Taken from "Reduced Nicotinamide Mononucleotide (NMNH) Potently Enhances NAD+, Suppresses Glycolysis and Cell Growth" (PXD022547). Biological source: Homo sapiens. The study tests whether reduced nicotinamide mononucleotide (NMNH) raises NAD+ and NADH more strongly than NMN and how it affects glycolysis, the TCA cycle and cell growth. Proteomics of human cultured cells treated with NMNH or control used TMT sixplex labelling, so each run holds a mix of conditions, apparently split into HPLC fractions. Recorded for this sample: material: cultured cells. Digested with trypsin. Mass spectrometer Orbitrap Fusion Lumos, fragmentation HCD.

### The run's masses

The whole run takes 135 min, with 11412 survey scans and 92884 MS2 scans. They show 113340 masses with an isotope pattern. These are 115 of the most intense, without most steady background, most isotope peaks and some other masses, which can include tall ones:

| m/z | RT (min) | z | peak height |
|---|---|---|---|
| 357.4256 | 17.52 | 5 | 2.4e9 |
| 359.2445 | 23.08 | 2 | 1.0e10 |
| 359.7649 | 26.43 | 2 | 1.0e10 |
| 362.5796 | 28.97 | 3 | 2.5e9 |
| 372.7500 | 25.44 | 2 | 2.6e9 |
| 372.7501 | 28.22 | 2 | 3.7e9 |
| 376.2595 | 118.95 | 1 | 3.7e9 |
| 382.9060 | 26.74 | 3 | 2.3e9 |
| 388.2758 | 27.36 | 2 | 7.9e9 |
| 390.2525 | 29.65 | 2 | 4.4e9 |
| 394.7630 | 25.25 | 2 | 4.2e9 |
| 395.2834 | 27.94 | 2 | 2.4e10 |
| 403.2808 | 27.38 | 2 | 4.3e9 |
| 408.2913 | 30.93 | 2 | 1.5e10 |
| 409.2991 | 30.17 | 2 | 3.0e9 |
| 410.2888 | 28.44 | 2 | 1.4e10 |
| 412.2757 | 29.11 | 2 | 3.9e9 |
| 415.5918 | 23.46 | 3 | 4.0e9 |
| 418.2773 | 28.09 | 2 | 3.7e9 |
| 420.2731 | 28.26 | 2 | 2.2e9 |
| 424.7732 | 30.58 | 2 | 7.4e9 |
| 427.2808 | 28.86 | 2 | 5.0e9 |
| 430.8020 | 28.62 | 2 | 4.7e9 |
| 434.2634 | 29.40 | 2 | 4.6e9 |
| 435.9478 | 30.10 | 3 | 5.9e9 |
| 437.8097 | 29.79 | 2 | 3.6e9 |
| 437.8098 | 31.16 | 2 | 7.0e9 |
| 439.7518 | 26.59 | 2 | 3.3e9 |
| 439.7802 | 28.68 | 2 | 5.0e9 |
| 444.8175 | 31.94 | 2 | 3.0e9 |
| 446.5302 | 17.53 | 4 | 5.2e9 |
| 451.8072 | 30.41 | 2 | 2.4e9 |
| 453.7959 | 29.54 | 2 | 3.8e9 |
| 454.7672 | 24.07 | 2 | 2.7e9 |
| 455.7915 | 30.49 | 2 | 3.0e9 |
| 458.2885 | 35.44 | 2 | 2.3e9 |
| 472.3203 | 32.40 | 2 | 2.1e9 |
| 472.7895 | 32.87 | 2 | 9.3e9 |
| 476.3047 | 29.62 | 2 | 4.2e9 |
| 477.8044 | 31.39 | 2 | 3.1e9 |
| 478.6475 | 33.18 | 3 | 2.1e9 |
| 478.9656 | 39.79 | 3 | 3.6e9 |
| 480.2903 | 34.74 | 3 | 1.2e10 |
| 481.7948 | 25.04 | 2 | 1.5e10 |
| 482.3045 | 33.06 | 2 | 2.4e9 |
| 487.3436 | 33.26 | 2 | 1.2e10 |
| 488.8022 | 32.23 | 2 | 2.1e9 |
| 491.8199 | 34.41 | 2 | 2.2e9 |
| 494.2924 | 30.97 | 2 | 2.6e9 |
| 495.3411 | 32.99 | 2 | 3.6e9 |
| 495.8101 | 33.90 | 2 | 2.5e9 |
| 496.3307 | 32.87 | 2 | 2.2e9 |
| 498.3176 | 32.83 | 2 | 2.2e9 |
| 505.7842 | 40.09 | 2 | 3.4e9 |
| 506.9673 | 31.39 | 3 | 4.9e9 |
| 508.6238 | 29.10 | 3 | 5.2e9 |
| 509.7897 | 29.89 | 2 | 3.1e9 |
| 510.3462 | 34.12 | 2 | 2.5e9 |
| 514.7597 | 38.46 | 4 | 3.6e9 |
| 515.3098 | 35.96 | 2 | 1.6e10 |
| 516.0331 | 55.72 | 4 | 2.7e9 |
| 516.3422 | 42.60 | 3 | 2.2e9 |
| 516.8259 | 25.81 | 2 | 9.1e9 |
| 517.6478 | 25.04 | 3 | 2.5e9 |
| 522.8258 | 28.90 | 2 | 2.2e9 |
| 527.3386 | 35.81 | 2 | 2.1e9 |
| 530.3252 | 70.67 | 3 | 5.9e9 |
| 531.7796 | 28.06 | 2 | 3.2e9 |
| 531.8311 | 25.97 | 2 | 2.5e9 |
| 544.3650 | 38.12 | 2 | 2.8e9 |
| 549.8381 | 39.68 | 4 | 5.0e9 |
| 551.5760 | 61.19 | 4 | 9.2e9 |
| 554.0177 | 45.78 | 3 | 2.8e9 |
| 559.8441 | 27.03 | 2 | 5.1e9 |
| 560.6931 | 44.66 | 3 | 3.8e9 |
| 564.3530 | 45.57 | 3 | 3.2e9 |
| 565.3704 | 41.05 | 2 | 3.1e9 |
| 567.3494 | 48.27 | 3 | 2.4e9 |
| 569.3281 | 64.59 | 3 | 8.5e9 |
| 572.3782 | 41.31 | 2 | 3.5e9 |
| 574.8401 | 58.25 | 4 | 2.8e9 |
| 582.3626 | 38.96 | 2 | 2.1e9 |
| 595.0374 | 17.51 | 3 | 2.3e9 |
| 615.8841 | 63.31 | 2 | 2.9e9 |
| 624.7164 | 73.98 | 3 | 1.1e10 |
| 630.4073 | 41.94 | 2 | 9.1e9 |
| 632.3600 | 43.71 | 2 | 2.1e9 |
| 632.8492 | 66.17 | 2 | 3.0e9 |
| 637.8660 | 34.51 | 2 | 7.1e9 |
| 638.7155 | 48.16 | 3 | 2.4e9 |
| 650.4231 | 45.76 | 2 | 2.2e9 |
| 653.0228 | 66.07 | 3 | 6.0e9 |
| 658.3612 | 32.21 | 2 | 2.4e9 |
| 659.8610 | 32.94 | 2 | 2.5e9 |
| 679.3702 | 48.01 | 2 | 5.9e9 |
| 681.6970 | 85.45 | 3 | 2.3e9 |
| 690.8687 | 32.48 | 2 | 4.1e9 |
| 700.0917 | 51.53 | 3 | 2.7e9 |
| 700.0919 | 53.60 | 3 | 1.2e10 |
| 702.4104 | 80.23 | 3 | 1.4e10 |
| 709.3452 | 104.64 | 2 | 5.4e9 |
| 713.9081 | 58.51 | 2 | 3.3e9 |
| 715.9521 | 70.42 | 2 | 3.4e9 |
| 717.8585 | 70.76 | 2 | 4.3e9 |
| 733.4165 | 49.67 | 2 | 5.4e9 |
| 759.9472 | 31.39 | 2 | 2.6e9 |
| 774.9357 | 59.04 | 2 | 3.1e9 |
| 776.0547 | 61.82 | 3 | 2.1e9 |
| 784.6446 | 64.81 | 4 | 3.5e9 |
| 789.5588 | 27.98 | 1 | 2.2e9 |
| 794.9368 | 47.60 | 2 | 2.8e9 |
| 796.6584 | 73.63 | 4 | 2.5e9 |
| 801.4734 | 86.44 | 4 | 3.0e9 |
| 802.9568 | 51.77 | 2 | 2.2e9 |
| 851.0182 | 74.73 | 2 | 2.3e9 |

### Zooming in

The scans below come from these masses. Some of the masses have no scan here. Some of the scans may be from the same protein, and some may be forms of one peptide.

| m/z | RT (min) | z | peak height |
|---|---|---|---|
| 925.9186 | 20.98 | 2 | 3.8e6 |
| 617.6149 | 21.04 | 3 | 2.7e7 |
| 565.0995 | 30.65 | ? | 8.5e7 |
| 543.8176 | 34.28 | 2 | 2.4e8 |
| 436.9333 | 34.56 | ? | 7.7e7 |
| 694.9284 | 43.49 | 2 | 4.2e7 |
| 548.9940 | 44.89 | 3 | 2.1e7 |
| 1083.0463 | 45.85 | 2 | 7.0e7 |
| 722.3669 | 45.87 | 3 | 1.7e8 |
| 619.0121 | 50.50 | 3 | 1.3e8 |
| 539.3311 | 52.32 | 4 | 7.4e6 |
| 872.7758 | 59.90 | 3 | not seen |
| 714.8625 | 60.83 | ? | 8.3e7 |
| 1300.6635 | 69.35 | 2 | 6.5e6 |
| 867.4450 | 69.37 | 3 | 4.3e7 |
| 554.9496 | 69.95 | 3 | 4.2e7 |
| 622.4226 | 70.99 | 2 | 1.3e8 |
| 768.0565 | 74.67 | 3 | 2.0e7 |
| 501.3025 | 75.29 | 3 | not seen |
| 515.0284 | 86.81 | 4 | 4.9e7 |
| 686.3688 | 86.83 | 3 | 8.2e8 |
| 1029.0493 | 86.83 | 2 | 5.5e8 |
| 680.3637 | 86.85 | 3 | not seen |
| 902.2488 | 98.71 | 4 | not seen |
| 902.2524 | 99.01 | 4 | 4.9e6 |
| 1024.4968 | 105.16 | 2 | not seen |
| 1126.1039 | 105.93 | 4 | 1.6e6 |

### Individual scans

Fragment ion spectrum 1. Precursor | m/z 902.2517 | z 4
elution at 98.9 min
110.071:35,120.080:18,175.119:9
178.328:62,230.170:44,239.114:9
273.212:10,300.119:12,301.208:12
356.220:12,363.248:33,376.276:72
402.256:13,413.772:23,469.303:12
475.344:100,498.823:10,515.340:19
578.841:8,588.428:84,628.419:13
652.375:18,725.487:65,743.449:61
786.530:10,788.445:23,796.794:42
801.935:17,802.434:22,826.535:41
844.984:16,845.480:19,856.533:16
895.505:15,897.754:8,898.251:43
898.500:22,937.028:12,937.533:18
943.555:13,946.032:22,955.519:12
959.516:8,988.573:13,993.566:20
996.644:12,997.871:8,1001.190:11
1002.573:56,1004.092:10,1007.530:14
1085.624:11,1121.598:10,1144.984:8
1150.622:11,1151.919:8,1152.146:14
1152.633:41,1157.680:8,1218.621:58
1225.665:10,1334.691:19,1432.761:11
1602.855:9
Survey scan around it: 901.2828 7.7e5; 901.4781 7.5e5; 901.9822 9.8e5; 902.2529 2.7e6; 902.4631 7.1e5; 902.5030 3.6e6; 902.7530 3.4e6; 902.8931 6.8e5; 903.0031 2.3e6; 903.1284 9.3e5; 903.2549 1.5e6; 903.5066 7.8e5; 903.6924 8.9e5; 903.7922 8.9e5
First choice: [TMT6plex]-ATILDLSC[Carbamidomethyl]N[Deamidated]K[TMT6plex]LTTLPSDFC[Carbamidomethyl]GLTHLVK[TMT6plex]
Assignment confidence: 99%
Protein: Leucine-rich repeat-containing protein 59 (LRRC59, Q96AG4)
Interpreted peaks: 475.344 y2, 588.428 y3, 376.276 y1, 725.487 y4, 743.449 b5, 1218.621 b9, 1002.573 b14^2, 230.170 intact tag, 796.794 y17^3, 826.535 y5, 110.071 imm H, 363.248 y4^2, 788.445 b10^2, 413.772 y5^2, 946.032 b13^2, 802.434 y12^2 isotope, 993.566 b14-H2O^2, 515.340 b3, 845.480 b11^2 isotope, 652.375 y9^2, 120.080 imm F, 937.533 b13-NH3^2, 801.935 y12^2, 844.984 b11^2, 856.533 b6, 895.505 b12^2, 1152.146 b17^2, 943.555 b7, 402.256 b2, 628.419 b4, 300.119 int(PSD), 937.028 b13-H2O^2, 996.644 y7, 301.208 b1, 1085.624 b16-H2O^2, 1432.761 b22-NH3^2, 1225.665 b18^2, 498.823 y7^2, 273.212 a1, 1602.855 y12, 239.114 int(TH), 897.754 parent-H2O^4, 578.841 y8^2, 959.516 y15^2

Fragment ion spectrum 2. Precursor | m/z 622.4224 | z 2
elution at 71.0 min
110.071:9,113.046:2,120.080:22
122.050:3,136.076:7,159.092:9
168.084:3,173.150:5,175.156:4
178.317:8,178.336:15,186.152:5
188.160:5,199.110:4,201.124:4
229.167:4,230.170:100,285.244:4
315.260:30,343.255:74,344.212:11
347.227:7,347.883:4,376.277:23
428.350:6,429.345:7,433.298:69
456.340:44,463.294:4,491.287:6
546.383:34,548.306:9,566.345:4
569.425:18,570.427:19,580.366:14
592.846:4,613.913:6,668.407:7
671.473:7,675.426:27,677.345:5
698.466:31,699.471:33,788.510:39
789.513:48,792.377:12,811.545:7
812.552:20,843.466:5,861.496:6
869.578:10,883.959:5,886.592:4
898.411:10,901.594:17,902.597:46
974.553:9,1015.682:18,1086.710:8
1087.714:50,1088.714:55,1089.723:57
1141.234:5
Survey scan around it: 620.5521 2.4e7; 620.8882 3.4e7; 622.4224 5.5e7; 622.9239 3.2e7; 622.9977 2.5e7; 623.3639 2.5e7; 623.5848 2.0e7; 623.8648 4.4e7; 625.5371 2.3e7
First choice: [TMT6plex]-LILELGK[TMT6plex]
Assignment confidence: 99%
Protein: GRIP and coiled-coil domain-containing protein 2 (GCC2, Q8IWJ2)
Interpreted peaks: 230.170 intact tag, 343.255 b1, 433.298 y2, 456.340 b2, 788.510 y5, 546.383 y3, 698.466 b4, 315.260 a1, 675.426 y4, 376.277 y1, 569.425 b3, 901.594 y6, 811.545 b5, 613.913 parent-NH3^2

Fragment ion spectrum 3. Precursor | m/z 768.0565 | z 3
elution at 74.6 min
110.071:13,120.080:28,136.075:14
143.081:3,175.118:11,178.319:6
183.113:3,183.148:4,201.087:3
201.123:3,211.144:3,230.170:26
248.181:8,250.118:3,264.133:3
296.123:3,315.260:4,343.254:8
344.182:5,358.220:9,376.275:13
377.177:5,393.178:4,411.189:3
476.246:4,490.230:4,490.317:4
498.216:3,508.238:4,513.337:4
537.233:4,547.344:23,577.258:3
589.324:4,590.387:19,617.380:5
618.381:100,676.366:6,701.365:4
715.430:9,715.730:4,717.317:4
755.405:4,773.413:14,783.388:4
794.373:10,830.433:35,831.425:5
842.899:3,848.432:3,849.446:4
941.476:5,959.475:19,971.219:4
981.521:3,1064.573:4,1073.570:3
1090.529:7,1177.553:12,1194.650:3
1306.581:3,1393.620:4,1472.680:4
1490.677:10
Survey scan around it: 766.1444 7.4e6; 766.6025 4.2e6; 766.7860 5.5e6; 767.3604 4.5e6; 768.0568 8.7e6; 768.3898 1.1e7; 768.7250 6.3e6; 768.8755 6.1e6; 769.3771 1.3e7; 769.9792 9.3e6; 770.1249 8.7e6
First choice: [TMT6plex]-IFGAPPPSESMEGPSLVRDS
Assignment confidence: 99%
Protein: Activator of basal transcription 1 (ABT1, Q9ULW3)
Interpreted peaks: 618.381 b4, 830.433 y8, 120.080 imm F, 230.170 intact tag, 547.344 b3, 959.475 y9, 590.387 a4, 773.413 y7, 1177.553 y11, 1490.677 y14, 794.373 y15^2, 715.430 b5, 343.254 b1, 1090.529 y10, 676.366 y6, 377.177 y3, 941.476 y9-H2O, 508.238 int(PPPSE), 1472.680 y14-H2O, 1393.620 y13, 476.246 y4, 315.260 a1, 490.317 b2, 755.405 y7-H2O, 589.324 y5, 411.189 int(PPSE), 1194.650 b10-H2O, 842.899 y16^2, 201.123 int(SL), 1306.581 y12, 498.216 int(PPSES), 183.113 int(SL-H2O)

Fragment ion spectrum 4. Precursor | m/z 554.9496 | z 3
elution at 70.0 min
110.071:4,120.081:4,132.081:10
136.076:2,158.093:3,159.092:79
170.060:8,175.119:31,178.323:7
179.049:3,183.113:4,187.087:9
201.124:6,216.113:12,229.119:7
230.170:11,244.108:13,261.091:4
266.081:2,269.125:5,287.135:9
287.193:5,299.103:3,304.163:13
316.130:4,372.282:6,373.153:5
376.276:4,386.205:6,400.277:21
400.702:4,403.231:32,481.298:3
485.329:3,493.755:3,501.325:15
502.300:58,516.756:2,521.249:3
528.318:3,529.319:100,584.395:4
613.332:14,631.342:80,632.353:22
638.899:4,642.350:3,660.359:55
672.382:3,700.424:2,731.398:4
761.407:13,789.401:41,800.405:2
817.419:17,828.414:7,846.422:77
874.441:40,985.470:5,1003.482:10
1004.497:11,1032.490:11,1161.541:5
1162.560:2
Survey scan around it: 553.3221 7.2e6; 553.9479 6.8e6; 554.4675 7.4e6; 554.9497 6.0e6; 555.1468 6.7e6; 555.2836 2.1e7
First choice: [TMT6plex]-GLEMEGWEVVER
Assignment confidence: 99%
Protein: DnaJ homolog subfamily C member 11 (DNAJC11, Q9NVH1)
Interpreted peaks: 529.319 b3, 631.342 y5, 159.092 imm W, 846.422 b6, 502.300 y4, 660.359 b4, 789.401 b5, 874.441 y7, 403.231 y3, 175.119 y1, 400.277 b2, 817.419 y6, 501.325 a3, 613.332 y5-H2O, 244.108 int(GW), 304.163 y2, 761.407 a5, 216.113 int(GW-CO), 230.170 intact tag, 1003.482 y8, 287.135 y2-NH3, 229.119 int(EV), 828.414 b6-H2O, 372.282 a2, 386.205 y3-NH3, 201.124 int(EV-CO), 1161.541 b8, 287.193 b1, 373.153 int(EGW), 985.470 y8-H2O, 400.702 y6-NH3^2, 261.091 int(EM), 316.130 int(WE), 642.350 b4-H2O, 158.093 y1-NH3, 800.405 y6-NH3

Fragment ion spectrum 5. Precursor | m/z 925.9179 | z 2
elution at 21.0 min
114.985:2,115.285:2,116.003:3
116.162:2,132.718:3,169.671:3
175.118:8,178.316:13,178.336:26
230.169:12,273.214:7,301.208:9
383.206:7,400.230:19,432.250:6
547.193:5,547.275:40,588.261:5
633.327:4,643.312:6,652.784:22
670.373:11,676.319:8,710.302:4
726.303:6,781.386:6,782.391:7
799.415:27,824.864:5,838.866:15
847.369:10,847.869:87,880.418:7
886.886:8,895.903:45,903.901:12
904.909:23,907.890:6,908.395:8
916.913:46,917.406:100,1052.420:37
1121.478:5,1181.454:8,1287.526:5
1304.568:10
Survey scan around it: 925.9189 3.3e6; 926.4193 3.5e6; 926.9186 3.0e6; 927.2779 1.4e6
First choice: [TMT6plex]-AMDEC[Carbamidomethyl]TDEGGRPQR
Assignment confidence: 99%
Protein: Laminin subunit gamma-1 (LAMC1, P11047)
Interpreted peaks: 917.406 parent-NH3^2, 916.913 parent-H2O^2, 547.275 b3, 1052.420 b7, 799.415 y7, 652.784 y11^2, 400.230 y3, 838.866 b13^2, 230.169 intact tag, 670.373 y6, 1304.568 y11, 301.208 b1, 676.319 b4, 175.118 y1, 1181.454 b8, 383.206 y3-NH3, 273.214 a1, 782.391 y7-NH3, 726.303 b11^2, 432.250 b2, 1287.526 y11-NH3, 588.261 y10^2, 710.302 y12^2

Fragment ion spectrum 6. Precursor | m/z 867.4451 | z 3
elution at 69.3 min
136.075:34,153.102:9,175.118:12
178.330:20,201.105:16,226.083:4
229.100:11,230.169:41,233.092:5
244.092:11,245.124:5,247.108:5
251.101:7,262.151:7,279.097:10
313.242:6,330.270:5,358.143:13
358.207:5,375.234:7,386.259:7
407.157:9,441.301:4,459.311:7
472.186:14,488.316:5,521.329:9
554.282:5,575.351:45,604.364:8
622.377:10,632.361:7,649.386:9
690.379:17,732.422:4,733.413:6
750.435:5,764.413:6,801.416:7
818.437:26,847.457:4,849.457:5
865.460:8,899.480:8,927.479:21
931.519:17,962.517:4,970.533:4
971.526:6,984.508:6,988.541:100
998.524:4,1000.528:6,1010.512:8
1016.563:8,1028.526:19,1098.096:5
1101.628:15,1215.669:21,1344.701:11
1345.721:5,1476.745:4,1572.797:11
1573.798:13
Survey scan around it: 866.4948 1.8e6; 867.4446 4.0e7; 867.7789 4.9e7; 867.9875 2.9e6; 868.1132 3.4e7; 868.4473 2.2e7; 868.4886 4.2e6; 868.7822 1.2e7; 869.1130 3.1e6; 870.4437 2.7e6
First choice: YDQYK[TMT6plex]TPMENIGLQDSLLSR
Assignment confidence: 99%
Protein: DNA replication licensing factor MCM3 (MCM3, P25205)
Interpreted peaks: 988.541 y9, 575.351 y5, 230.169 intact tag, 136.075 imm Y, 818.437 y7, 1215.669 y11, 927.479 b5, 1028.526 b6, 931.519 y8, 690.379 y6, 201.105 int(PM-CO), 1101.628 y10, 472.186 int(PMEN), 358.143 int(PME), 1573.798 y14 isotope, 175.118 y1, 229.100 int(PM), 244.092 int(DQ), 1344.701 y12, 1572.797 y14, 622.377 int(YK[TMT6plex]T), 279.097 b2, 649.386 int(QYK[TMT6plex]), 521.329 int(YK[TMT6plex]), 407.157 b3, 604.364 int(YK[TMT6plex]T-H2O), 1010.512 b6-H2O, 899.480 a5, 801.416 y7-NH3, 262.151 y2, 459.311 int(K[TMT6plex]T), 375.234 y3, 251.101 a2, 971.526 y9-NH3, 764.413 int(DQYK[TMT6plex]), 1000.528 a6, 358.207 y3-NH3, 750.435 int(QYK[TMT6plex]T), 245.124 y2-NH3, 554.282 b7-H2O^2, 488.316 y4, 970.533 y9-H2O, 441.301 int(K[TMT6plex]T-H2O)

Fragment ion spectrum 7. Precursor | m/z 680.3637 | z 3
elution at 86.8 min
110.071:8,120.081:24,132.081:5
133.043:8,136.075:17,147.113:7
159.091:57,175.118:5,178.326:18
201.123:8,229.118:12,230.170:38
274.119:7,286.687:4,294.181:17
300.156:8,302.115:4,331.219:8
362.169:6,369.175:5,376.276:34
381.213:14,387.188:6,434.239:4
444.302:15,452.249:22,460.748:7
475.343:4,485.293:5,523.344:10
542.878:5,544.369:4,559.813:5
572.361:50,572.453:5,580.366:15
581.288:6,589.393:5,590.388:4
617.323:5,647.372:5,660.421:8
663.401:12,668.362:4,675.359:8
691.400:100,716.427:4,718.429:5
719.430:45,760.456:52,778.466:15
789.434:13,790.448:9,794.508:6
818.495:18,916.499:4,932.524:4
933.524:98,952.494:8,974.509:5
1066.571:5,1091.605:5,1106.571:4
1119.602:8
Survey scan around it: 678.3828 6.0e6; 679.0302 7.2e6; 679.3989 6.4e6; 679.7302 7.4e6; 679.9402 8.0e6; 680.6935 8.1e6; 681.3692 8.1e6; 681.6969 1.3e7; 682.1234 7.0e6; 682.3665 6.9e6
First choice: [TMT6plex]-TIQFVDWC[Carbamidomethyl]PT[Dehydrated]GFK[TMT6plex]
Assignment confidence: 90%
Protein: Tubulin alpha-1A chain (TUBA1A, Q71U36) (or a close relative)
Interpreted peaks: 933.524 b6, 159.091 imm W, 760.456 y5, 572.361 b3, 719.430 b4, 230.170 intact tag, 376.276 y1, 120.081 imm F, 818.495 b5, 580.366 y3, 444.302 b2, 663.401 y4, 523.344 y2, 331.219 b1, 133.043 imm C(cam), 1119.602 b7, 274.119 int(DW-CO), 460.748 y6^2, 362.169 int(FVD), 1091.605 a7, 302.115 int(DW), 544.369 a3, 916.499 b6-NH3, 1106.571 y7

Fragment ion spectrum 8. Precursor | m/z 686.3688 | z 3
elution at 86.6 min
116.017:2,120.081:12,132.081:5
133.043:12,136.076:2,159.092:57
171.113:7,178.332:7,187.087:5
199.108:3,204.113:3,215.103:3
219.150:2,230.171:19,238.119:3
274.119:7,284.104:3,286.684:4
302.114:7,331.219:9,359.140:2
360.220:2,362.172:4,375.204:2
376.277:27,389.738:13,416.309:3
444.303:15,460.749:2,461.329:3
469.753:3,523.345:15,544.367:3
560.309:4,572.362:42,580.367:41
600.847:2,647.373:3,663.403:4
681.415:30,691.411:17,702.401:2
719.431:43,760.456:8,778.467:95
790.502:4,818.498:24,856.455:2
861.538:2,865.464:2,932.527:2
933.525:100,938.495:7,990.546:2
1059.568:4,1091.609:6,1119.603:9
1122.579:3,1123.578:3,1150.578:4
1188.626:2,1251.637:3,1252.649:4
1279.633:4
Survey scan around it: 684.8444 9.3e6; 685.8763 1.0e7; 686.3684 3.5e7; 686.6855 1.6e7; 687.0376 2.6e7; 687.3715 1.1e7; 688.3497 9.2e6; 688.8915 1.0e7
Compared with scan 7, this peptide measures about 18.02 Da heavier. The peaks in common include that scan's b3, b4, b5, b6, b7, y1, y2 and y3. Shifted by that mass, divided by the ion's charge: scan 7's y4 to 681.415, y5 to 778.467, y6^2 to 469.753.
First choice: [TMT6plex]-TIQFVDWC[Carbamidomethyl]PTGFK[TMT6plex]
Assignment confidence: 99%
Protein: Tubulin alpha-1A chain (TUBA1A, Q71U36) (or a close relative)
Interpreted peaks: 933.525 b6, 778.467 y5, 159.092 imm W, 719.431 b4, 572.362 b3, 580.367 y3, 681.415 y4, 376.277 y1, 818.498 b5, 230.171 intact tag, 444.303 b2, 523.345 y2, 389.738 y5^2, 120.081 imm F, 133.043 imm C(cam), 1119.603 b7, 331.219 b1, 760.456 y5-H2O, 171.113 int(PT-CO), 938.495 y6, 274.119 int(DW-CO), 302.114 int(DW), 1091.609 a7, 1279.633 b8, 790.502 a5, 362.172 int(FVD), 663.403 y4-H2O, 1252.649 a8 isotope, 416.309 a2, 199.108 int(PT), 1251.637 a8, 215.103 int(VD), 544.367 a3, 469.753 y6^2, 460.749 y6-H2O^2, 359.140 int(C[Carbamidomethyl]PT), 702.401 b4-NH3, 375.204 int(QFV)

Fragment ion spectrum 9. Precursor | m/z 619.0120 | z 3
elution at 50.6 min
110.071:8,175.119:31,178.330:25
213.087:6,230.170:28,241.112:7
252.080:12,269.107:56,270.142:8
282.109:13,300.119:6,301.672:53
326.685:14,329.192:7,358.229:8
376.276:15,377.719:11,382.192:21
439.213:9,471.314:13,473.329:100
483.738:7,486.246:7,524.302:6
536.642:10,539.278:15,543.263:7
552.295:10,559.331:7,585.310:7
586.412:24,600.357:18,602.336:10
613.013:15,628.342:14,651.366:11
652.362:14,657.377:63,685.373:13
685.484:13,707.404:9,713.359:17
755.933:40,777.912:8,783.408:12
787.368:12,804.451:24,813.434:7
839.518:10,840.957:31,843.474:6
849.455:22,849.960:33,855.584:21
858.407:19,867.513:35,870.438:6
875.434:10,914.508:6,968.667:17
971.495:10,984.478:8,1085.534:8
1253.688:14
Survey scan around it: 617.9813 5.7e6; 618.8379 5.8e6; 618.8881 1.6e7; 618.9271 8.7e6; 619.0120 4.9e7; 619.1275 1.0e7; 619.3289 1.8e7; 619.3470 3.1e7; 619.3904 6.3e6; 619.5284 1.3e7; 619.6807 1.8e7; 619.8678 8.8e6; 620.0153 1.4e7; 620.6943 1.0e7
First choice: [TMT6plex]-AGIEGPLLASDVGRDR
Assignment confidence: 99%
Protein: Protein SON (SON, P18583)
Interpreted peaks: 657.377 b5, 301.672 y5^2, 867.513 b7, 175.119 y1, 840.957 b15^2, 230.170 intact tag, 858.407 y8-NH3, 600.357 b4, 613.013 parent-H2O^3, 1253.688 b11, 628.342 y12^2, 471.314 b3, 787.368 y7-NH3, 839.518 a7, 971.495 y9-NH3, 602.336 y5, 875.434 y8, 358.229 b2, 777.912 y15^2, 585.310 y5-NH3, 486.246 y4-NH3
Probable co-eluting peptide: [TMT6plex]-GHDLMSNTPDSVPPEELK[TMT6plex]PYHIR/5 at m/z 618.93, with 539.278 b3, 652.362 b4, 685.373 y5, 870.438 b6, 984.478 b7

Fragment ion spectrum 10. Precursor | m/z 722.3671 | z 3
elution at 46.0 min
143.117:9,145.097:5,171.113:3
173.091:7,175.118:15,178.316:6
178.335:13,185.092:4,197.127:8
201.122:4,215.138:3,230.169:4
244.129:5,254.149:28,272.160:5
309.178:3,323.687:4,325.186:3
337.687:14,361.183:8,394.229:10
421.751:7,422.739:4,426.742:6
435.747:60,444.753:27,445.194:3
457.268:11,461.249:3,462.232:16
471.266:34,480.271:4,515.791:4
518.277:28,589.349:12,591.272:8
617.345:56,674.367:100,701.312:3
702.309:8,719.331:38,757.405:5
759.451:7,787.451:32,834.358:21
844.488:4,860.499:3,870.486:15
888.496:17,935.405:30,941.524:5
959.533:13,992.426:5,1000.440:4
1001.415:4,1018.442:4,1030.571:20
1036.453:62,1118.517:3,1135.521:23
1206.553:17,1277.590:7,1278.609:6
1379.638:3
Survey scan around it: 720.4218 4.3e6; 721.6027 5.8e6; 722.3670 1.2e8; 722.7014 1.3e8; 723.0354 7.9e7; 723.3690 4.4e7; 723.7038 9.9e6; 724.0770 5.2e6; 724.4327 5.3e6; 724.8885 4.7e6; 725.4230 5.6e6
First choice: [TMT6plex]-GSSGVGLTAAVTTDQETGER
Assignment confidence: 99%
Protein: DNA replication licensing factor MCM3 (MCM3, P25205)
Interpreted peaks: 674.367 b6, 1036.453 y9, 617.345 b5, 719.331 y6, 787.451 b7, 935.405 y8, 254.149 int(GLT-H2O), 518.277 b4, 1135.521 y10, 834.358 y7, 1030.571 b10, 1206.553 y11, 888.496 b8, 462.232 y4, 870.486 b8-H2O, 175.118 y1, 959.533 b9, 589.349 a5, 143.117 int(GL-CO), 702.309 y6-NH3, 591.272 y5, 197.127 int(LT-H2O), 361.183 y3, 1277.590 y12, 173.091 int(TA), 759.451 a7, 272.160 int(GLT), 244.129 int(SGV), 941.524 b9-H2O, 145.097 int(TA-CO), 1018.442 y9-H2O, 201.122 int(VT), 230.169 intact tag, 171.113 int(GL), 860.499 a8, 215.138 int(LT)

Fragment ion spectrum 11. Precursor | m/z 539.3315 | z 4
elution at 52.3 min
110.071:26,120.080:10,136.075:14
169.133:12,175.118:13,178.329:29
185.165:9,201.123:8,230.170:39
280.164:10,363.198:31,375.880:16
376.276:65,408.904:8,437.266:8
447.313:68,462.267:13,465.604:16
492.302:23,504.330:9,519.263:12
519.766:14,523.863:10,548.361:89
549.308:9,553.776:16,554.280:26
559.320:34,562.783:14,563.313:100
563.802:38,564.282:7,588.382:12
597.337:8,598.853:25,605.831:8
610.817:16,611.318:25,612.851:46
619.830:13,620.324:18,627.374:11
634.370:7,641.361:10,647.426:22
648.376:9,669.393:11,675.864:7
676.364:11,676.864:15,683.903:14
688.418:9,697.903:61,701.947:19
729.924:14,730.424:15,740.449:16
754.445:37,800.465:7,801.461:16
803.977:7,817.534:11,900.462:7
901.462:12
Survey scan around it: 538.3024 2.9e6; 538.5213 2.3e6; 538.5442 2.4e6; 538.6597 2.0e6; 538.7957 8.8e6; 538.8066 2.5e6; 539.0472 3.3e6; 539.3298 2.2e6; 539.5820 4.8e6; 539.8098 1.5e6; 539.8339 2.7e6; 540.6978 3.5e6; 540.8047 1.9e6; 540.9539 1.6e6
First choice: YVPVK[TMT6plex]GDHVIGIVTAK[TMT6plex]
Assignment confidence: 99%
Protein: Exosome complex component RRP40 (EXOSC3, Q9NQT5)
Interpreted peaks: 563.313 b8^2, 548.361 y3, 447.313 y2, 376.276 y1, 697.903 b11^2, 612.851 b9^2, 230.170 intact tag, 754.445 b12^2, 110.071 imm H, 647.426 y4, 465.604 b11^3, 375.880 b8^3, 136.075 imm Y, 817.534 y6, 669.393 b10^2, 408.904 b9^3, 201.123 int(VT), 803.977 b13^2

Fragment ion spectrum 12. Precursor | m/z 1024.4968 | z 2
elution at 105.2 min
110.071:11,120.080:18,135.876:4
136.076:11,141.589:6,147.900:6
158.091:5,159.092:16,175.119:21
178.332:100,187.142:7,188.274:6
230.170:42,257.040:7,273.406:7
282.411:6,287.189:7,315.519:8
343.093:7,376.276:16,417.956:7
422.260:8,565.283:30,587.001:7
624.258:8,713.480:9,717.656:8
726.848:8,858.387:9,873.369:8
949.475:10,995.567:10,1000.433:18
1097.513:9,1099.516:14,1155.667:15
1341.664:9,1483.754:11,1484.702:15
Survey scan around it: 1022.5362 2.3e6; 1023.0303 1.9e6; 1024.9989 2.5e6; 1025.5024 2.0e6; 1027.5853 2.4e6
First choice: [TMT6plex]-GYDFC[Carbamidomethyl]QVLQWFAER
Assignment confidence: 70%
Protein: EH domain-containing protein 4 (EHD4, Q9H223), if the peptide is right
Interpreted peaks: 230.170 intact tag, 565.283 b3, 175.119 y1, 120.080 imm F, 1000.433 b6, 159.092 imm W, 1099.516 b7, 136.076 imm Y, 949.475 y7, 422.260 a2, 287.189 b1, 158.091 y1-NH3

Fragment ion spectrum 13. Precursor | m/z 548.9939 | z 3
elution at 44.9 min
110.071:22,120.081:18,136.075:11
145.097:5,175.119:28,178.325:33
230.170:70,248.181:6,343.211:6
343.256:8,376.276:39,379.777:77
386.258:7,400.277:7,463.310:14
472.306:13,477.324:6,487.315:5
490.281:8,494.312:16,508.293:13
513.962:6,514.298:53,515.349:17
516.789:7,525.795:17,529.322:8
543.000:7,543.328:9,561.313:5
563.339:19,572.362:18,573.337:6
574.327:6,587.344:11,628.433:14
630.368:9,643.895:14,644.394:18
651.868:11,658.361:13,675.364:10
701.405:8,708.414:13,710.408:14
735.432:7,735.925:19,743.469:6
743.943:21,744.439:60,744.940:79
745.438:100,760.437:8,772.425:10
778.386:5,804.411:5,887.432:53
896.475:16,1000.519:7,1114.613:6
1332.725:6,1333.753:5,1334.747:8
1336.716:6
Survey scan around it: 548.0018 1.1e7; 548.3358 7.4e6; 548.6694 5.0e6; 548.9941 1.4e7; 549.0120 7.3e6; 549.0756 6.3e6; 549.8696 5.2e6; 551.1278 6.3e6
First choice: [TMT6plex]-LEGENDLLK[TMT6plex]R
Assignment confidence: 99%
Protein: Calcium-binding and coiled-coil domain-containing protein 2 (CALCOCO2, Q13137)
Interpreted peaks: 379.777 y4^2, 230.170 intact tag, 887.432 b6, 175.119 y1, 735.925 b9^2, 515.349 y2-NH3, 494.312 y6^2, 628.433 y3-NH3, 472.306 b2, 658.361 b4, 651.868 y9^2, 587.344 y8^2, 630.368 a4, 543.328 parent-NH3^3, 343.256 b1, 529.322 b3, 1000.519 b7, 543.000 parent-H2O^3

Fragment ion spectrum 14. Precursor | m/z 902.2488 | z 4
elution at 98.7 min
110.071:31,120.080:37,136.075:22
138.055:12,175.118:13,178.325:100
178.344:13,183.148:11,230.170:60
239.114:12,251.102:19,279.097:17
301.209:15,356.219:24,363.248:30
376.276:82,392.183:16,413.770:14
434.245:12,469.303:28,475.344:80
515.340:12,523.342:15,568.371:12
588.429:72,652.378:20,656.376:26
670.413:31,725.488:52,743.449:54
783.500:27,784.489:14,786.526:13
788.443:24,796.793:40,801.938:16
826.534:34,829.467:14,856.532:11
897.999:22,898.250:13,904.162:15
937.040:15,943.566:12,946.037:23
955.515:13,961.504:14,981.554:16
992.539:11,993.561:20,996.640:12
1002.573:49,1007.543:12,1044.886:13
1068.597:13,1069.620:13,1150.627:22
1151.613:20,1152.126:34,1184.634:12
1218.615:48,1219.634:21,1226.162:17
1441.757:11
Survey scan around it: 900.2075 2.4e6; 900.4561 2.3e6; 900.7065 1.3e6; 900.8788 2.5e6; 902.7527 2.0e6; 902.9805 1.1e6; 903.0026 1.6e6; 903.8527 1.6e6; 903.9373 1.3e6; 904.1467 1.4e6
The same precursor as scan 1 and at about the same time. Shared peaks include that scan's y4, y4^2, y5, y5^2, y7, y9^2, y12^2 and y17^3.
First choice: [TMT6plex]-ATILDLSC[Carbamidomethyl]N[Deamidated]K[TMT6plex]LTTLPSDFC[Carbamidomethyl]GLTHLVK[TMT6plex]
Assignment confidence: 99%
Protein: Leucine-rich repeat-containing protein 59 (LRRC59, Q96AG4)
Interpreted peaks: 376.276 y1, 475.344 y2, 588.429 y3, 230.170 intact tag, 743.449 b5, 725.488 y4, 1002.573 b14^2, 1218.615 b9, 796.793 y17^3, 120.080 imm F, 1152.126 b17^2, 826.534 y5, 110.071 imm H, 363.248 y4^2, 788.443 b10^2, 946.037 b13^2, 897.999 parent-NH3^4, 993.561 b14-H2O^2, 652.378 y9^2, 801.938 y12^2, 301.209 b1, 937.040 b13-H2O^2, 413.770 y5^2, 898.250 parent-NH3^4 isotope, 1007.543 y16-NH3^2, 515.340 b3, 996.640 y7, 943.566 b7, 239.114 int(TH), 856.532 b6

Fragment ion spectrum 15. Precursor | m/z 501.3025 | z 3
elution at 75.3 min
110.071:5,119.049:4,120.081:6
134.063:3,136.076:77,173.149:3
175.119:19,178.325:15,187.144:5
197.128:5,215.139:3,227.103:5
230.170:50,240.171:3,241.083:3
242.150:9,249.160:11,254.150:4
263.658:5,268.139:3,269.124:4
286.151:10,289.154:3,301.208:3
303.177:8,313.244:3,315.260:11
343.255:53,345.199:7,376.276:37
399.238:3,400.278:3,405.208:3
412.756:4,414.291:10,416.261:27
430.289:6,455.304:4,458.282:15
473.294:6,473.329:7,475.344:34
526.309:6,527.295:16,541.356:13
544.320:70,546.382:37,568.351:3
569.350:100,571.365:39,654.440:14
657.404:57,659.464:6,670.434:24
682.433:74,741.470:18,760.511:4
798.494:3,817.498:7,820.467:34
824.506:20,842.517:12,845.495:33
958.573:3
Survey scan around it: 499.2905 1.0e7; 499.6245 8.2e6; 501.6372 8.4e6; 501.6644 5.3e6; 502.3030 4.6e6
First choice: [TMT6plex]-LPEIYIQLQR
Assignment confidence: 99%
Protein: EH domain-containing protein 4 (EHD4, Q9H223)
Interpreted peaks: 569.350 b3, 136.076 imm Y, 682.433 b4, 544.320 y4, 657.404 y5, 343.255 b1, 230.170 intact tag, 820.467 y6, 845.495 b5, 416.261 y3, 175.119 y1, 527.295 y4-NH3, 654.440 a4, 541.356 a3, 315.260 a1, 286.151 y2-NH3, 242.150 int(IQ), 303.177 y2, 817.498 a5, 526.309 y4-H2O, 227.103 int(PE), 399.238 y3-NH3, 958.573 b6

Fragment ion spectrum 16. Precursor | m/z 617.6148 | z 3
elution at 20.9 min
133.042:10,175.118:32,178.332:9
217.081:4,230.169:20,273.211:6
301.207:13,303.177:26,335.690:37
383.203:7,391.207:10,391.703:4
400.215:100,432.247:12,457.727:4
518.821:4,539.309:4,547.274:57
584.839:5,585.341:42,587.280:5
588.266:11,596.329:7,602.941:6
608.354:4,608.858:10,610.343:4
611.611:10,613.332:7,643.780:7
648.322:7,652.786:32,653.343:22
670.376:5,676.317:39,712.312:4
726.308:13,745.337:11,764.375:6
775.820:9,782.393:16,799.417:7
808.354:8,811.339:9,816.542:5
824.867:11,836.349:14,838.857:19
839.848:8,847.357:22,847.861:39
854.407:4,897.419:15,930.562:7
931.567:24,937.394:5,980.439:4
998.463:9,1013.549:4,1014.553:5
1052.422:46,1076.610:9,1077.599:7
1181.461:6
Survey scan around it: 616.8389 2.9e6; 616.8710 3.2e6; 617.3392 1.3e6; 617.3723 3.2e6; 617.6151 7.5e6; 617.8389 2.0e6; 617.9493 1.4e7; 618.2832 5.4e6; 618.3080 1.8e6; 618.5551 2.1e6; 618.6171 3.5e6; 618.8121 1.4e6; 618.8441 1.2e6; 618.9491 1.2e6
The same neutral mass as scan 5, at another charge and at about the same time. Shared peaks include that scan's b8, b11^2, b13^2, y1, y6, y7, y10^2 and y11^2.
First choice: [TMT6plex]-AMDEC[Carbamidomethyl]TDEGGRPQR
Assignment confidence: 99%
Protein: Laminin subunit gamma-1 (LAMC1, P11047)
Interpreted peaks: 400.215 y7^2, 547.274 b3, 1052.422 b7, 676.317 b4, 335.690 y6^2, 652.786 y11^2, 175.118 y1, 303.177 y2, 653.343 y6-NH3, 230.169 intact tag, 838.857 b13^2, 782.393 y7-NH3, 897.419 y8-NH3, 836.349 b5, 726.308 b11^2, 301.207 b1, 432.247 b2, 588.266 y10^2, 133.042 imm C(cam), 391.207 y7-H2O^2, 611.611 parent-H2O^3, 775.820 y13^2, 998.463 y9-NH3, 808.354 a5, 596.329 y5-NH3, 383.203 y3-NH3, 799.417 y7, 643.780 y11-H2O^2, 648.322 a4, 1181.461 b8, 273.211 a1, 937.394 b6, 670.376 y6, 217.081 int(TD), 391.703 y7-NH3^2, 539.309 y4-NH3, 457.727 y8^2

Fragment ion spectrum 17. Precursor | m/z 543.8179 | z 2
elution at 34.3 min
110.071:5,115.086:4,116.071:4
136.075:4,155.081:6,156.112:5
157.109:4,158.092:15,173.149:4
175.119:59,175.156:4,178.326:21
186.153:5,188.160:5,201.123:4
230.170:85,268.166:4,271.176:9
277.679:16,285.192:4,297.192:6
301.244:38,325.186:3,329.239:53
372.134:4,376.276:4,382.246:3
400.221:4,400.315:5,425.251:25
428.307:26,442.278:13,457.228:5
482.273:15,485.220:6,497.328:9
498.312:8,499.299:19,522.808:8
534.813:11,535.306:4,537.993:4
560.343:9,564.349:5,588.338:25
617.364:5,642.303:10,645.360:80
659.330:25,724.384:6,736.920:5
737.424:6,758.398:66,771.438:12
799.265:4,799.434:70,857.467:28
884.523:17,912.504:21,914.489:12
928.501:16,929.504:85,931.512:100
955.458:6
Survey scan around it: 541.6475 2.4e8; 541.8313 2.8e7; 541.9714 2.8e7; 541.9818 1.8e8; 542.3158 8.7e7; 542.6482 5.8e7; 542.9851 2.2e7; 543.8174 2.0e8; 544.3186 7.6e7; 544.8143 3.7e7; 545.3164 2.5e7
First choice: [TMT6plex]-VVC[Carbamidomethyl]GPGLR
Assignment confidence: 99%
Protein: Exosome complex component RRP40 (EXOSC3, Q9NQT5)
Interpreted peaks: 230.170 intact tag, 645.360 b4, 799.434 b6, 758.398 y7, 175.119 y1, 329.239 b1, 301.244 a1, 428.307 b2, 659.330 y6, 425.251 y4-NH3, 588.338 b3, 499.299 y5, 482.273 y5-NH3, 158.092 y1-NH3, 442.278 y4, 771.438 a6, 534.813 parent-H2O^2, 642.303 y6-NH3, 271.176 y2-NH3, 560.343 a3, 155.081 int(GP), 617.364 a4, 400.315 a2, 372.134 int(C[Carbamidomethyl]GPG), 535.306 parent-NH3^2, 157.109 y1-H2O, 268.166 int(PGL), 325.186 int(GPGL)

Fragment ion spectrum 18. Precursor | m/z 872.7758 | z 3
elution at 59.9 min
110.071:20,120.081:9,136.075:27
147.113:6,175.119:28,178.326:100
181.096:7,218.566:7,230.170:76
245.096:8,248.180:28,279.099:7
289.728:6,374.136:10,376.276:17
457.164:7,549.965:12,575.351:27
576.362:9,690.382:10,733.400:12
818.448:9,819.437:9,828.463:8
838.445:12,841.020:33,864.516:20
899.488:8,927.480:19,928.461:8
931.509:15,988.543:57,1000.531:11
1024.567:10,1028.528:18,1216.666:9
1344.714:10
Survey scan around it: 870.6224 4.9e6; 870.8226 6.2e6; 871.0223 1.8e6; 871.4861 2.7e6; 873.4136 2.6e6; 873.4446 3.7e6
Relative to scan 6, the neutral mass is about 15.99 Da heavier. Recurring here: scan 6's b6, y1, y5, y6, y7, y8, y9 and y12.
First choice: YDQYK[TMT6plex]TPM[Oxidation]ENIGLQDSLLSR
Assignment confidence: 95%
Protein: DNA replication licensing factor MCM3 (MCM3, P25205)
Interpreted peaks: 230.170 intact tag, 988.543 y9, 175.119 y1, 136.075 imm Y, 575.351 y5, 927.480 b5, 1028.528 b6, 931.509 y8, 1000.531 a6, 690.382 y6, 1344.714 y12, 374.136 int(PM[Oxidation]E), 818.448 y7, 899.488 a5, 279.099 b2

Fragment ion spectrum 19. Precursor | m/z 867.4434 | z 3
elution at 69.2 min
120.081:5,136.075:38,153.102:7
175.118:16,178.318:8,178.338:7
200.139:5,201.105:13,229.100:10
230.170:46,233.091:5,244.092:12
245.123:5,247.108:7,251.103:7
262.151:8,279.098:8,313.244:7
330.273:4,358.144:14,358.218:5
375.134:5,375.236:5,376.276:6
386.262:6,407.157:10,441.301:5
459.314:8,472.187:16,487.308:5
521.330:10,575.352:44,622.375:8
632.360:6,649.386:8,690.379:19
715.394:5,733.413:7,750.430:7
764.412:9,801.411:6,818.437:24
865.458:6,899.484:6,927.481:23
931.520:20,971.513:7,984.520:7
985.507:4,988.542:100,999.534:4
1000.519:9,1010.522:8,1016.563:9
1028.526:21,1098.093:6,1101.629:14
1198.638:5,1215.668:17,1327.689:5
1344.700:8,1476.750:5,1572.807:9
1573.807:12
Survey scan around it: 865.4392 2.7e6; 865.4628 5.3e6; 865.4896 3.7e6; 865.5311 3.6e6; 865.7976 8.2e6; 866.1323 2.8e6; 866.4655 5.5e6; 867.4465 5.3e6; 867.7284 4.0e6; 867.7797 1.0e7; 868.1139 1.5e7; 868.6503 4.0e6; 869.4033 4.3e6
The same precursor as scan 6 and at about the same time. Recurring here: scan 6's y5, y6, y7, y8, y9, y10, y11 and y14.
First choice: YDQYK[TMT6plex]TPMENIGLQDSLLSR
Assignment confidence: 99%
Protein: DNA replication licensing factor MCM3 (MCM3, P25205)
Interpreted peaks: 988.542 y9, 230.170 intact tag, 575.352 y5, 136.075 imm Y, 818.437 y7, 927.481 b5, 1028.526 b6, 931.520 y8, 690.379 y6, 1215.668 y11, 175.118 y1, 472.187 int(PMEN), 358.144 int(PME), 1101.629 y10, 201.105 int(PM-CO), 244.092 int(DQ), 1573.807 y14 isotope, 521.330 int(YK[TMT6plex]), 229.100 int(PM), 407.157 b3, 1572.807 y14, 764.412 int(DQYK[TMT6plex]), 459.314 int(K[TMT6plex]T), 262.151 y2, 279.098 b2, 1010.522 b6-H2O, 622.375 int(YK[TMT6plex]T), 649.386 int(QYK[TMT6plex]), 750.430 int(QYK[TMT6plex]T), 251.103 a2, 971.513 y9-NH3, 801.411 y7-NH3, 899.484 a5, 375.236 y3, 375.134 int(MEN), 441.301 int(K[TMT6plex]T-H2O), 1327.689 y12-NH3, 245.123 y2-NH3, 1198.638 y11-NH3

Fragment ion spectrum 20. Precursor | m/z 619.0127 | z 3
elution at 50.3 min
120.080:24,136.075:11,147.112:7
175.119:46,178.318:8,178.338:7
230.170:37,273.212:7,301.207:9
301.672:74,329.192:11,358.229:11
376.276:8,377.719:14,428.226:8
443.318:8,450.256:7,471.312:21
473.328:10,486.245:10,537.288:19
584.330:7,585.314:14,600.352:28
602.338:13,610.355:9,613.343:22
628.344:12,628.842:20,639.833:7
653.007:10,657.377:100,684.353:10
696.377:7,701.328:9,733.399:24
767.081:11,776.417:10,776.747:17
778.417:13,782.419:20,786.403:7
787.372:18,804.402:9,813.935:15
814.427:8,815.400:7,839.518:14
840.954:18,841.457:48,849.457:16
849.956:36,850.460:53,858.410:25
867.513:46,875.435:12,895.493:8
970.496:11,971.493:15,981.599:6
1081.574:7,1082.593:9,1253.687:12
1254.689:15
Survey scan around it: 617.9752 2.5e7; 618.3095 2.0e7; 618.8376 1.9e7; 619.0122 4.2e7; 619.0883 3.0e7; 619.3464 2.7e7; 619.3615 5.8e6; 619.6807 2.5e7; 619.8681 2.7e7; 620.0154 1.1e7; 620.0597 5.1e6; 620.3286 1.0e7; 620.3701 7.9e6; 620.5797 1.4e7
Same precursor as scan 9 and at about the same time. Recurring here: that scan's b7, b11, b15^2, y1, y5, y5^2, y8 and y12^2.
First choice: [TMT6plex]-AGIEGPLLASDVGRDR
Assignment confidence: 99%
Protein: Protein SON (SON, P18583)
Interpreted peaks: 657.377 b5, 301.672 y5^2, 867.513 b7, 175.119 y1, 230.170 intact tag, 600.352 b4, 858.410 y8-NH3, 613.343 parent-NH3^3, 471.312 b3, 787.372 y7-NH3, 840.954 b15^2, 1254.689 b11 isotope, 971.493 y9-NH3, 585.314 y5-NH3, 839.518 a7, 602.338 y5, 628.344 y12^2, 875.435 y8, 1253.687 b11, 970.496 y9-H2O, 358.229 b2, 684.353 y13-NH3^2, 486.245 y4-NH3, 301.207 b1, 804.402 y7, 428.226 int(DVGR), 443.318 a3, 273.212 a1, 584.330 y5-H2O

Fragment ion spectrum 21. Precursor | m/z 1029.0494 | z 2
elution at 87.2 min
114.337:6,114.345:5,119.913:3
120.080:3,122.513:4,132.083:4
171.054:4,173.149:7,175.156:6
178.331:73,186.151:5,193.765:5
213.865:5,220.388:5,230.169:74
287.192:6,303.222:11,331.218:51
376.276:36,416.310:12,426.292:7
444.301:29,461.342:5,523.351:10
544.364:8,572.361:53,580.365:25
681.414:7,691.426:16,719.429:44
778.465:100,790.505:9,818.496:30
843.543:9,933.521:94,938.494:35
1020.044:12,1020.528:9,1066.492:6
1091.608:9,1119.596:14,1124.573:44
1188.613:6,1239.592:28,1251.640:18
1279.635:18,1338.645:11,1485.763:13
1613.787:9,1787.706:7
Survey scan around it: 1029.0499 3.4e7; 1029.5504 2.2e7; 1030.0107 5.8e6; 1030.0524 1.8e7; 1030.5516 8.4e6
Same neutral mass as scan 8, in a different charge state. Recurring here: that scan's b6, b7, b8, y1, y3, y4, y5 and y6.
First choice: [TMT6plex]-TIQFVDWC[Carbamidomethyl]PTGFK[TMT6plex]
Assignment confidence: 99%
Protein: Tubulin alpha-1A chain (TUBA1A, Q71U36) (or a close relative)
Interpreted peaks: 778.465 y5, 933.521 b6, 230.169 intact tag, 572.361 b3, 331.218 b1, 1124.573 y7, 719.429 b4, 376.276 y1, 938.494 y6, 818.496 b5, 444.301 b2, 1239.592 y8, 580.365 y3, 1279.635 b8, 1251.640 a8, 1119.596 b7, 416.310 a2, 1020.044 parent-H2O^2, 303.222 a1, 1091.608 a7, 1020.528 parent-NH3^2, 790.505 a5, 1613.787 y11, 544.364 a3, 426.292 b2-H2O, 681.414 y4, 120.080 imm F

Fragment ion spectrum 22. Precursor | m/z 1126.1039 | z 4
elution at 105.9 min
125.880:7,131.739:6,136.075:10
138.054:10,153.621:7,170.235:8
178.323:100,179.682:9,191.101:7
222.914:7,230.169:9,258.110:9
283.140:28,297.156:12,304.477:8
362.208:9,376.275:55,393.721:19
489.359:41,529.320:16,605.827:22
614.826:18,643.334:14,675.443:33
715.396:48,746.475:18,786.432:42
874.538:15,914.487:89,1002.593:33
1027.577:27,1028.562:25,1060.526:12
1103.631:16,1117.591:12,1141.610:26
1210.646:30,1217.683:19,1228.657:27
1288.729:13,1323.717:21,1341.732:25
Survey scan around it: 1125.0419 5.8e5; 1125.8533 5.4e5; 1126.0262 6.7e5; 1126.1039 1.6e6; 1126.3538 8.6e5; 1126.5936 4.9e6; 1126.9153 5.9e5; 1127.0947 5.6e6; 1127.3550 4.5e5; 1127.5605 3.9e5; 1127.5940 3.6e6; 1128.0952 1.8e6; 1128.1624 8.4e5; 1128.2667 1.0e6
First choice: [TMT6plex]-IDAWAQLNSIPGQFTGSTGVQVLTQEQLANTGAQAWIK[TMT6plex] selected as M+1
Assignment confidence: 90%
Protein: Protein SON (SON, P18583)
Interpreted peaks: 914.487 b6, 376.275 y1, 715.396 b4, 786.432 b5, 489.359 y2, 675.443 y3, 1002.593 y7, 1210.646 b9-H2O, 283.140 int(PGQ), 1027.577 b7, 1228.657 b9, 1141.610 b8, 1341.732 b10, 1323.717 b10-H2O, 1217.683 y9, 746.475 y4, 1103.631 y8, 529.320 b3, 874.538 y5, 1288.729 y10, 230.169 intact tag, 258.110 int(QE)

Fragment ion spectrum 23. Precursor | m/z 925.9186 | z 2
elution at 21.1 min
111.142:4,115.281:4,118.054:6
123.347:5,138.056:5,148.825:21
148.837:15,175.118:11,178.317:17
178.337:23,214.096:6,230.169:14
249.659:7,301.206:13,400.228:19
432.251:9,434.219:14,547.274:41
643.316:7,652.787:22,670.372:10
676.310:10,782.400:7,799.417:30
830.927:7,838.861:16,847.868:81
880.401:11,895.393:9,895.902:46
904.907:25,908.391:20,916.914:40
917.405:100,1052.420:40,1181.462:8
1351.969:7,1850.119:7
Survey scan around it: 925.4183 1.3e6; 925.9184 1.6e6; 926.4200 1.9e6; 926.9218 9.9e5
Same neutral mass as scan 16, at another charge and at about the same time. Shared peaks include that scan's b4, b7, b8, b13^2, y1, y6, y7 and y11^2.
First choice: [TMT6plex]-AMDEC[Carbamidomethyl]TDEGGRPQR
Assignment confidence: 99%
Protein: Laminin subunit gamma-1 (LAMC1, P11047)
Interpreted peaks: 917.405 parent-NH3^2, 547.274 b3, 916.914 parent-H2O^2, 1052.420 b7, 799.417 y7, 652.787 y11^2, 400.228 y3, 838.861 b13^2, 230.169 intact tag, 301.206 b1, 175.118 y1, 670.372 y6, 676.310 b4, 1181.462 b8

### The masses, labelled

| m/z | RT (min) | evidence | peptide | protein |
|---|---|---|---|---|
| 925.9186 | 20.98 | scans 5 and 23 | [TMT6plex]-AMDEC[Carbamidomethyl]TDEGGRPQR | LAMC1 |
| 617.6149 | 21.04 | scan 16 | [TMT6plex]-AMDEC[Carbamidomethyl]TDEGGRPQR | LAMC1 |
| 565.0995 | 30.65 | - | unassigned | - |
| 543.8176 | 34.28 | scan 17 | [TMT6plex]-VVC[Carbamidomethyl]GPGLR | EXOSC3 |
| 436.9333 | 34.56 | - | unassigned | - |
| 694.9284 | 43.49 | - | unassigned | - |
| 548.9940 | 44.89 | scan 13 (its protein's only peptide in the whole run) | [TMT6plex]-LEGENDLLK[TMT6plex]R | CALCOCO2 (rests on one peptide) |
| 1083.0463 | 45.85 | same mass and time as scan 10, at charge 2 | [TMT6plex]-GSSGVGLTAAVTTDQETGER | MCM3 |
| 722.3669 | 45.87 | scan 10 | [TMT6plex]-GSSGVGLTAAVTTDQETGER | MCM3 |
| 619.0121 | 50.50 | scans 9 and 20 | [TMT6plex]-AGIEGPLLASDVGRDR | SON |
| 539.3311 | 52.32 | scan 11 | YVPVK[TMT6plex]GDHVIGIVTAK[TMT6plex] | EXOSC3 |
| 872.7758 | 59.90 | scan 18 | YDQYK[TMT6plex]TPM[Oxidation]ENIGLQDSLLSR | MCM3 |
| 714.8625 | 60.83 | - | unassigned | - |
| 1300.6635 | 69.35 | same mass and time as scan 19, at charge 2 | YDQYK[TMT6plex]TPMENIGLQDSLLSR | MCM3 |
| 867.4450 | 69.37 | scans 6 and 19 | YDQYK[TMT6plex]TPMENIGLQDSLLSR | MCM3 |
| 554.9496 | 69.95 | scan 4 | [TMT6plex]-GLEMEGWEVVER | DNAJC11 |
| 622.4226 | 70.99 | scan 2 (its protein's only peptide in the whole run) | [TMT6plex]-LILELGK[TMT6plex] | GCC2 (rests on one peptide) |
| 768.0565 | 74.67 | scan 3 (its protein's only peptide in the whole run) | [TMT6plex]-IFGAPPPSESMEGPSLVRDS | ABT1 (rests on one peptide) |
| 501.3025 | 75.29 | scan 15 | [TMT6plex]-LPEIYIQLQR | EHD4 |
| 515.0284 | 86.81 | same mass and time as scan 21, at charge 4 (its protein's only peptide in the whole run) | [TMT6plex]-TIQFVDWC[Carbamidomethyl]PTGFK[TMT6plex] | TUBA1A (or a close relative) (rests on one peptide) |
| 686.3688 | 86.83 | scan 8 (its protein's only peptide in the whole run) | [TMT6plex]-TIQFVDWC[Carbamidomethyl]PTGFK[TMT6plex] | TUBA1A (or a close relative) (rests on one peptide) |
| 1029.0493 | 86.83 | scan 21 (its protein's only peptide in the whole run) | [TMT6plex]-TIQFVDWC[Carbamidomethyl]PTGFK[TMT6plex] | TUBA1A (or a close relative) (rests on one peptide) |
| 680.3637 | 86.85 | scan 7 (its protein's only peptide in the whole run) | [TMT6plex]-TIQFVDWC[Carbamidomethyl]PT[Dehydrated]GFK[TMT6plex] | TUBA1A (or a close relative) (rests on one peptide) |
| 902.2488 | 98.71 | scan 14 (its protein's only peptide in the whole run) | [TMT6plex]-ATILDLSC[Carbamidomethyl]N[Deamidated]K[TMT6plex]LTTLPSDFC[Carbamidomethyl]GLTHLVK[TMT6plex] | LRRC59 (rests on one peptide) |
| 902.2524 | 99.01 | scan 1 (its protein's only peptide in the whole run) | [TMT6plex]-ATILDLSC[Carbamidomethyl]N[Deamidated]K[TMT6plex]LTTLPSDFC[Carbamidomethyl]GLTHLVK[TMT6plex] | LRRC59 (rests on one peptide) |
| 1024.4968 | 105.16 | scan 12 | [TMT6plex]-GYDFC[Carbamidomethyl]QVLQWFAER (uncertain) | EHD4, if the peptide is right |
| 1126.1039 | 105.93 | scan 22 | [TMT6plex]-IDAWAQLNSIPGQFTGSTGVQVLTQEQLANTGAQAWIK[TMT6plex] selected as M+1 | SON |

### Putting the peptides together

- Scans 6, 10, 18 and 19: 2 peptides of DNA replication licensing factor MCM3 (MCM3, P25205). These scans cover residues 372-391 and 459-478 of its 808 residues.
- Scans 9, 20 and 22: 2 peptides of Protein SON (SON, P18583). These scans cover residues 1750-1765 and 2257-2294 of its 2426 residues.
- Scans 11 and 17: 2 peptides of Exosome complex component RRP40 (EXOSC3, Q9NQT5). These scans cover residues 65-72 and 109-124 of its 275 residues.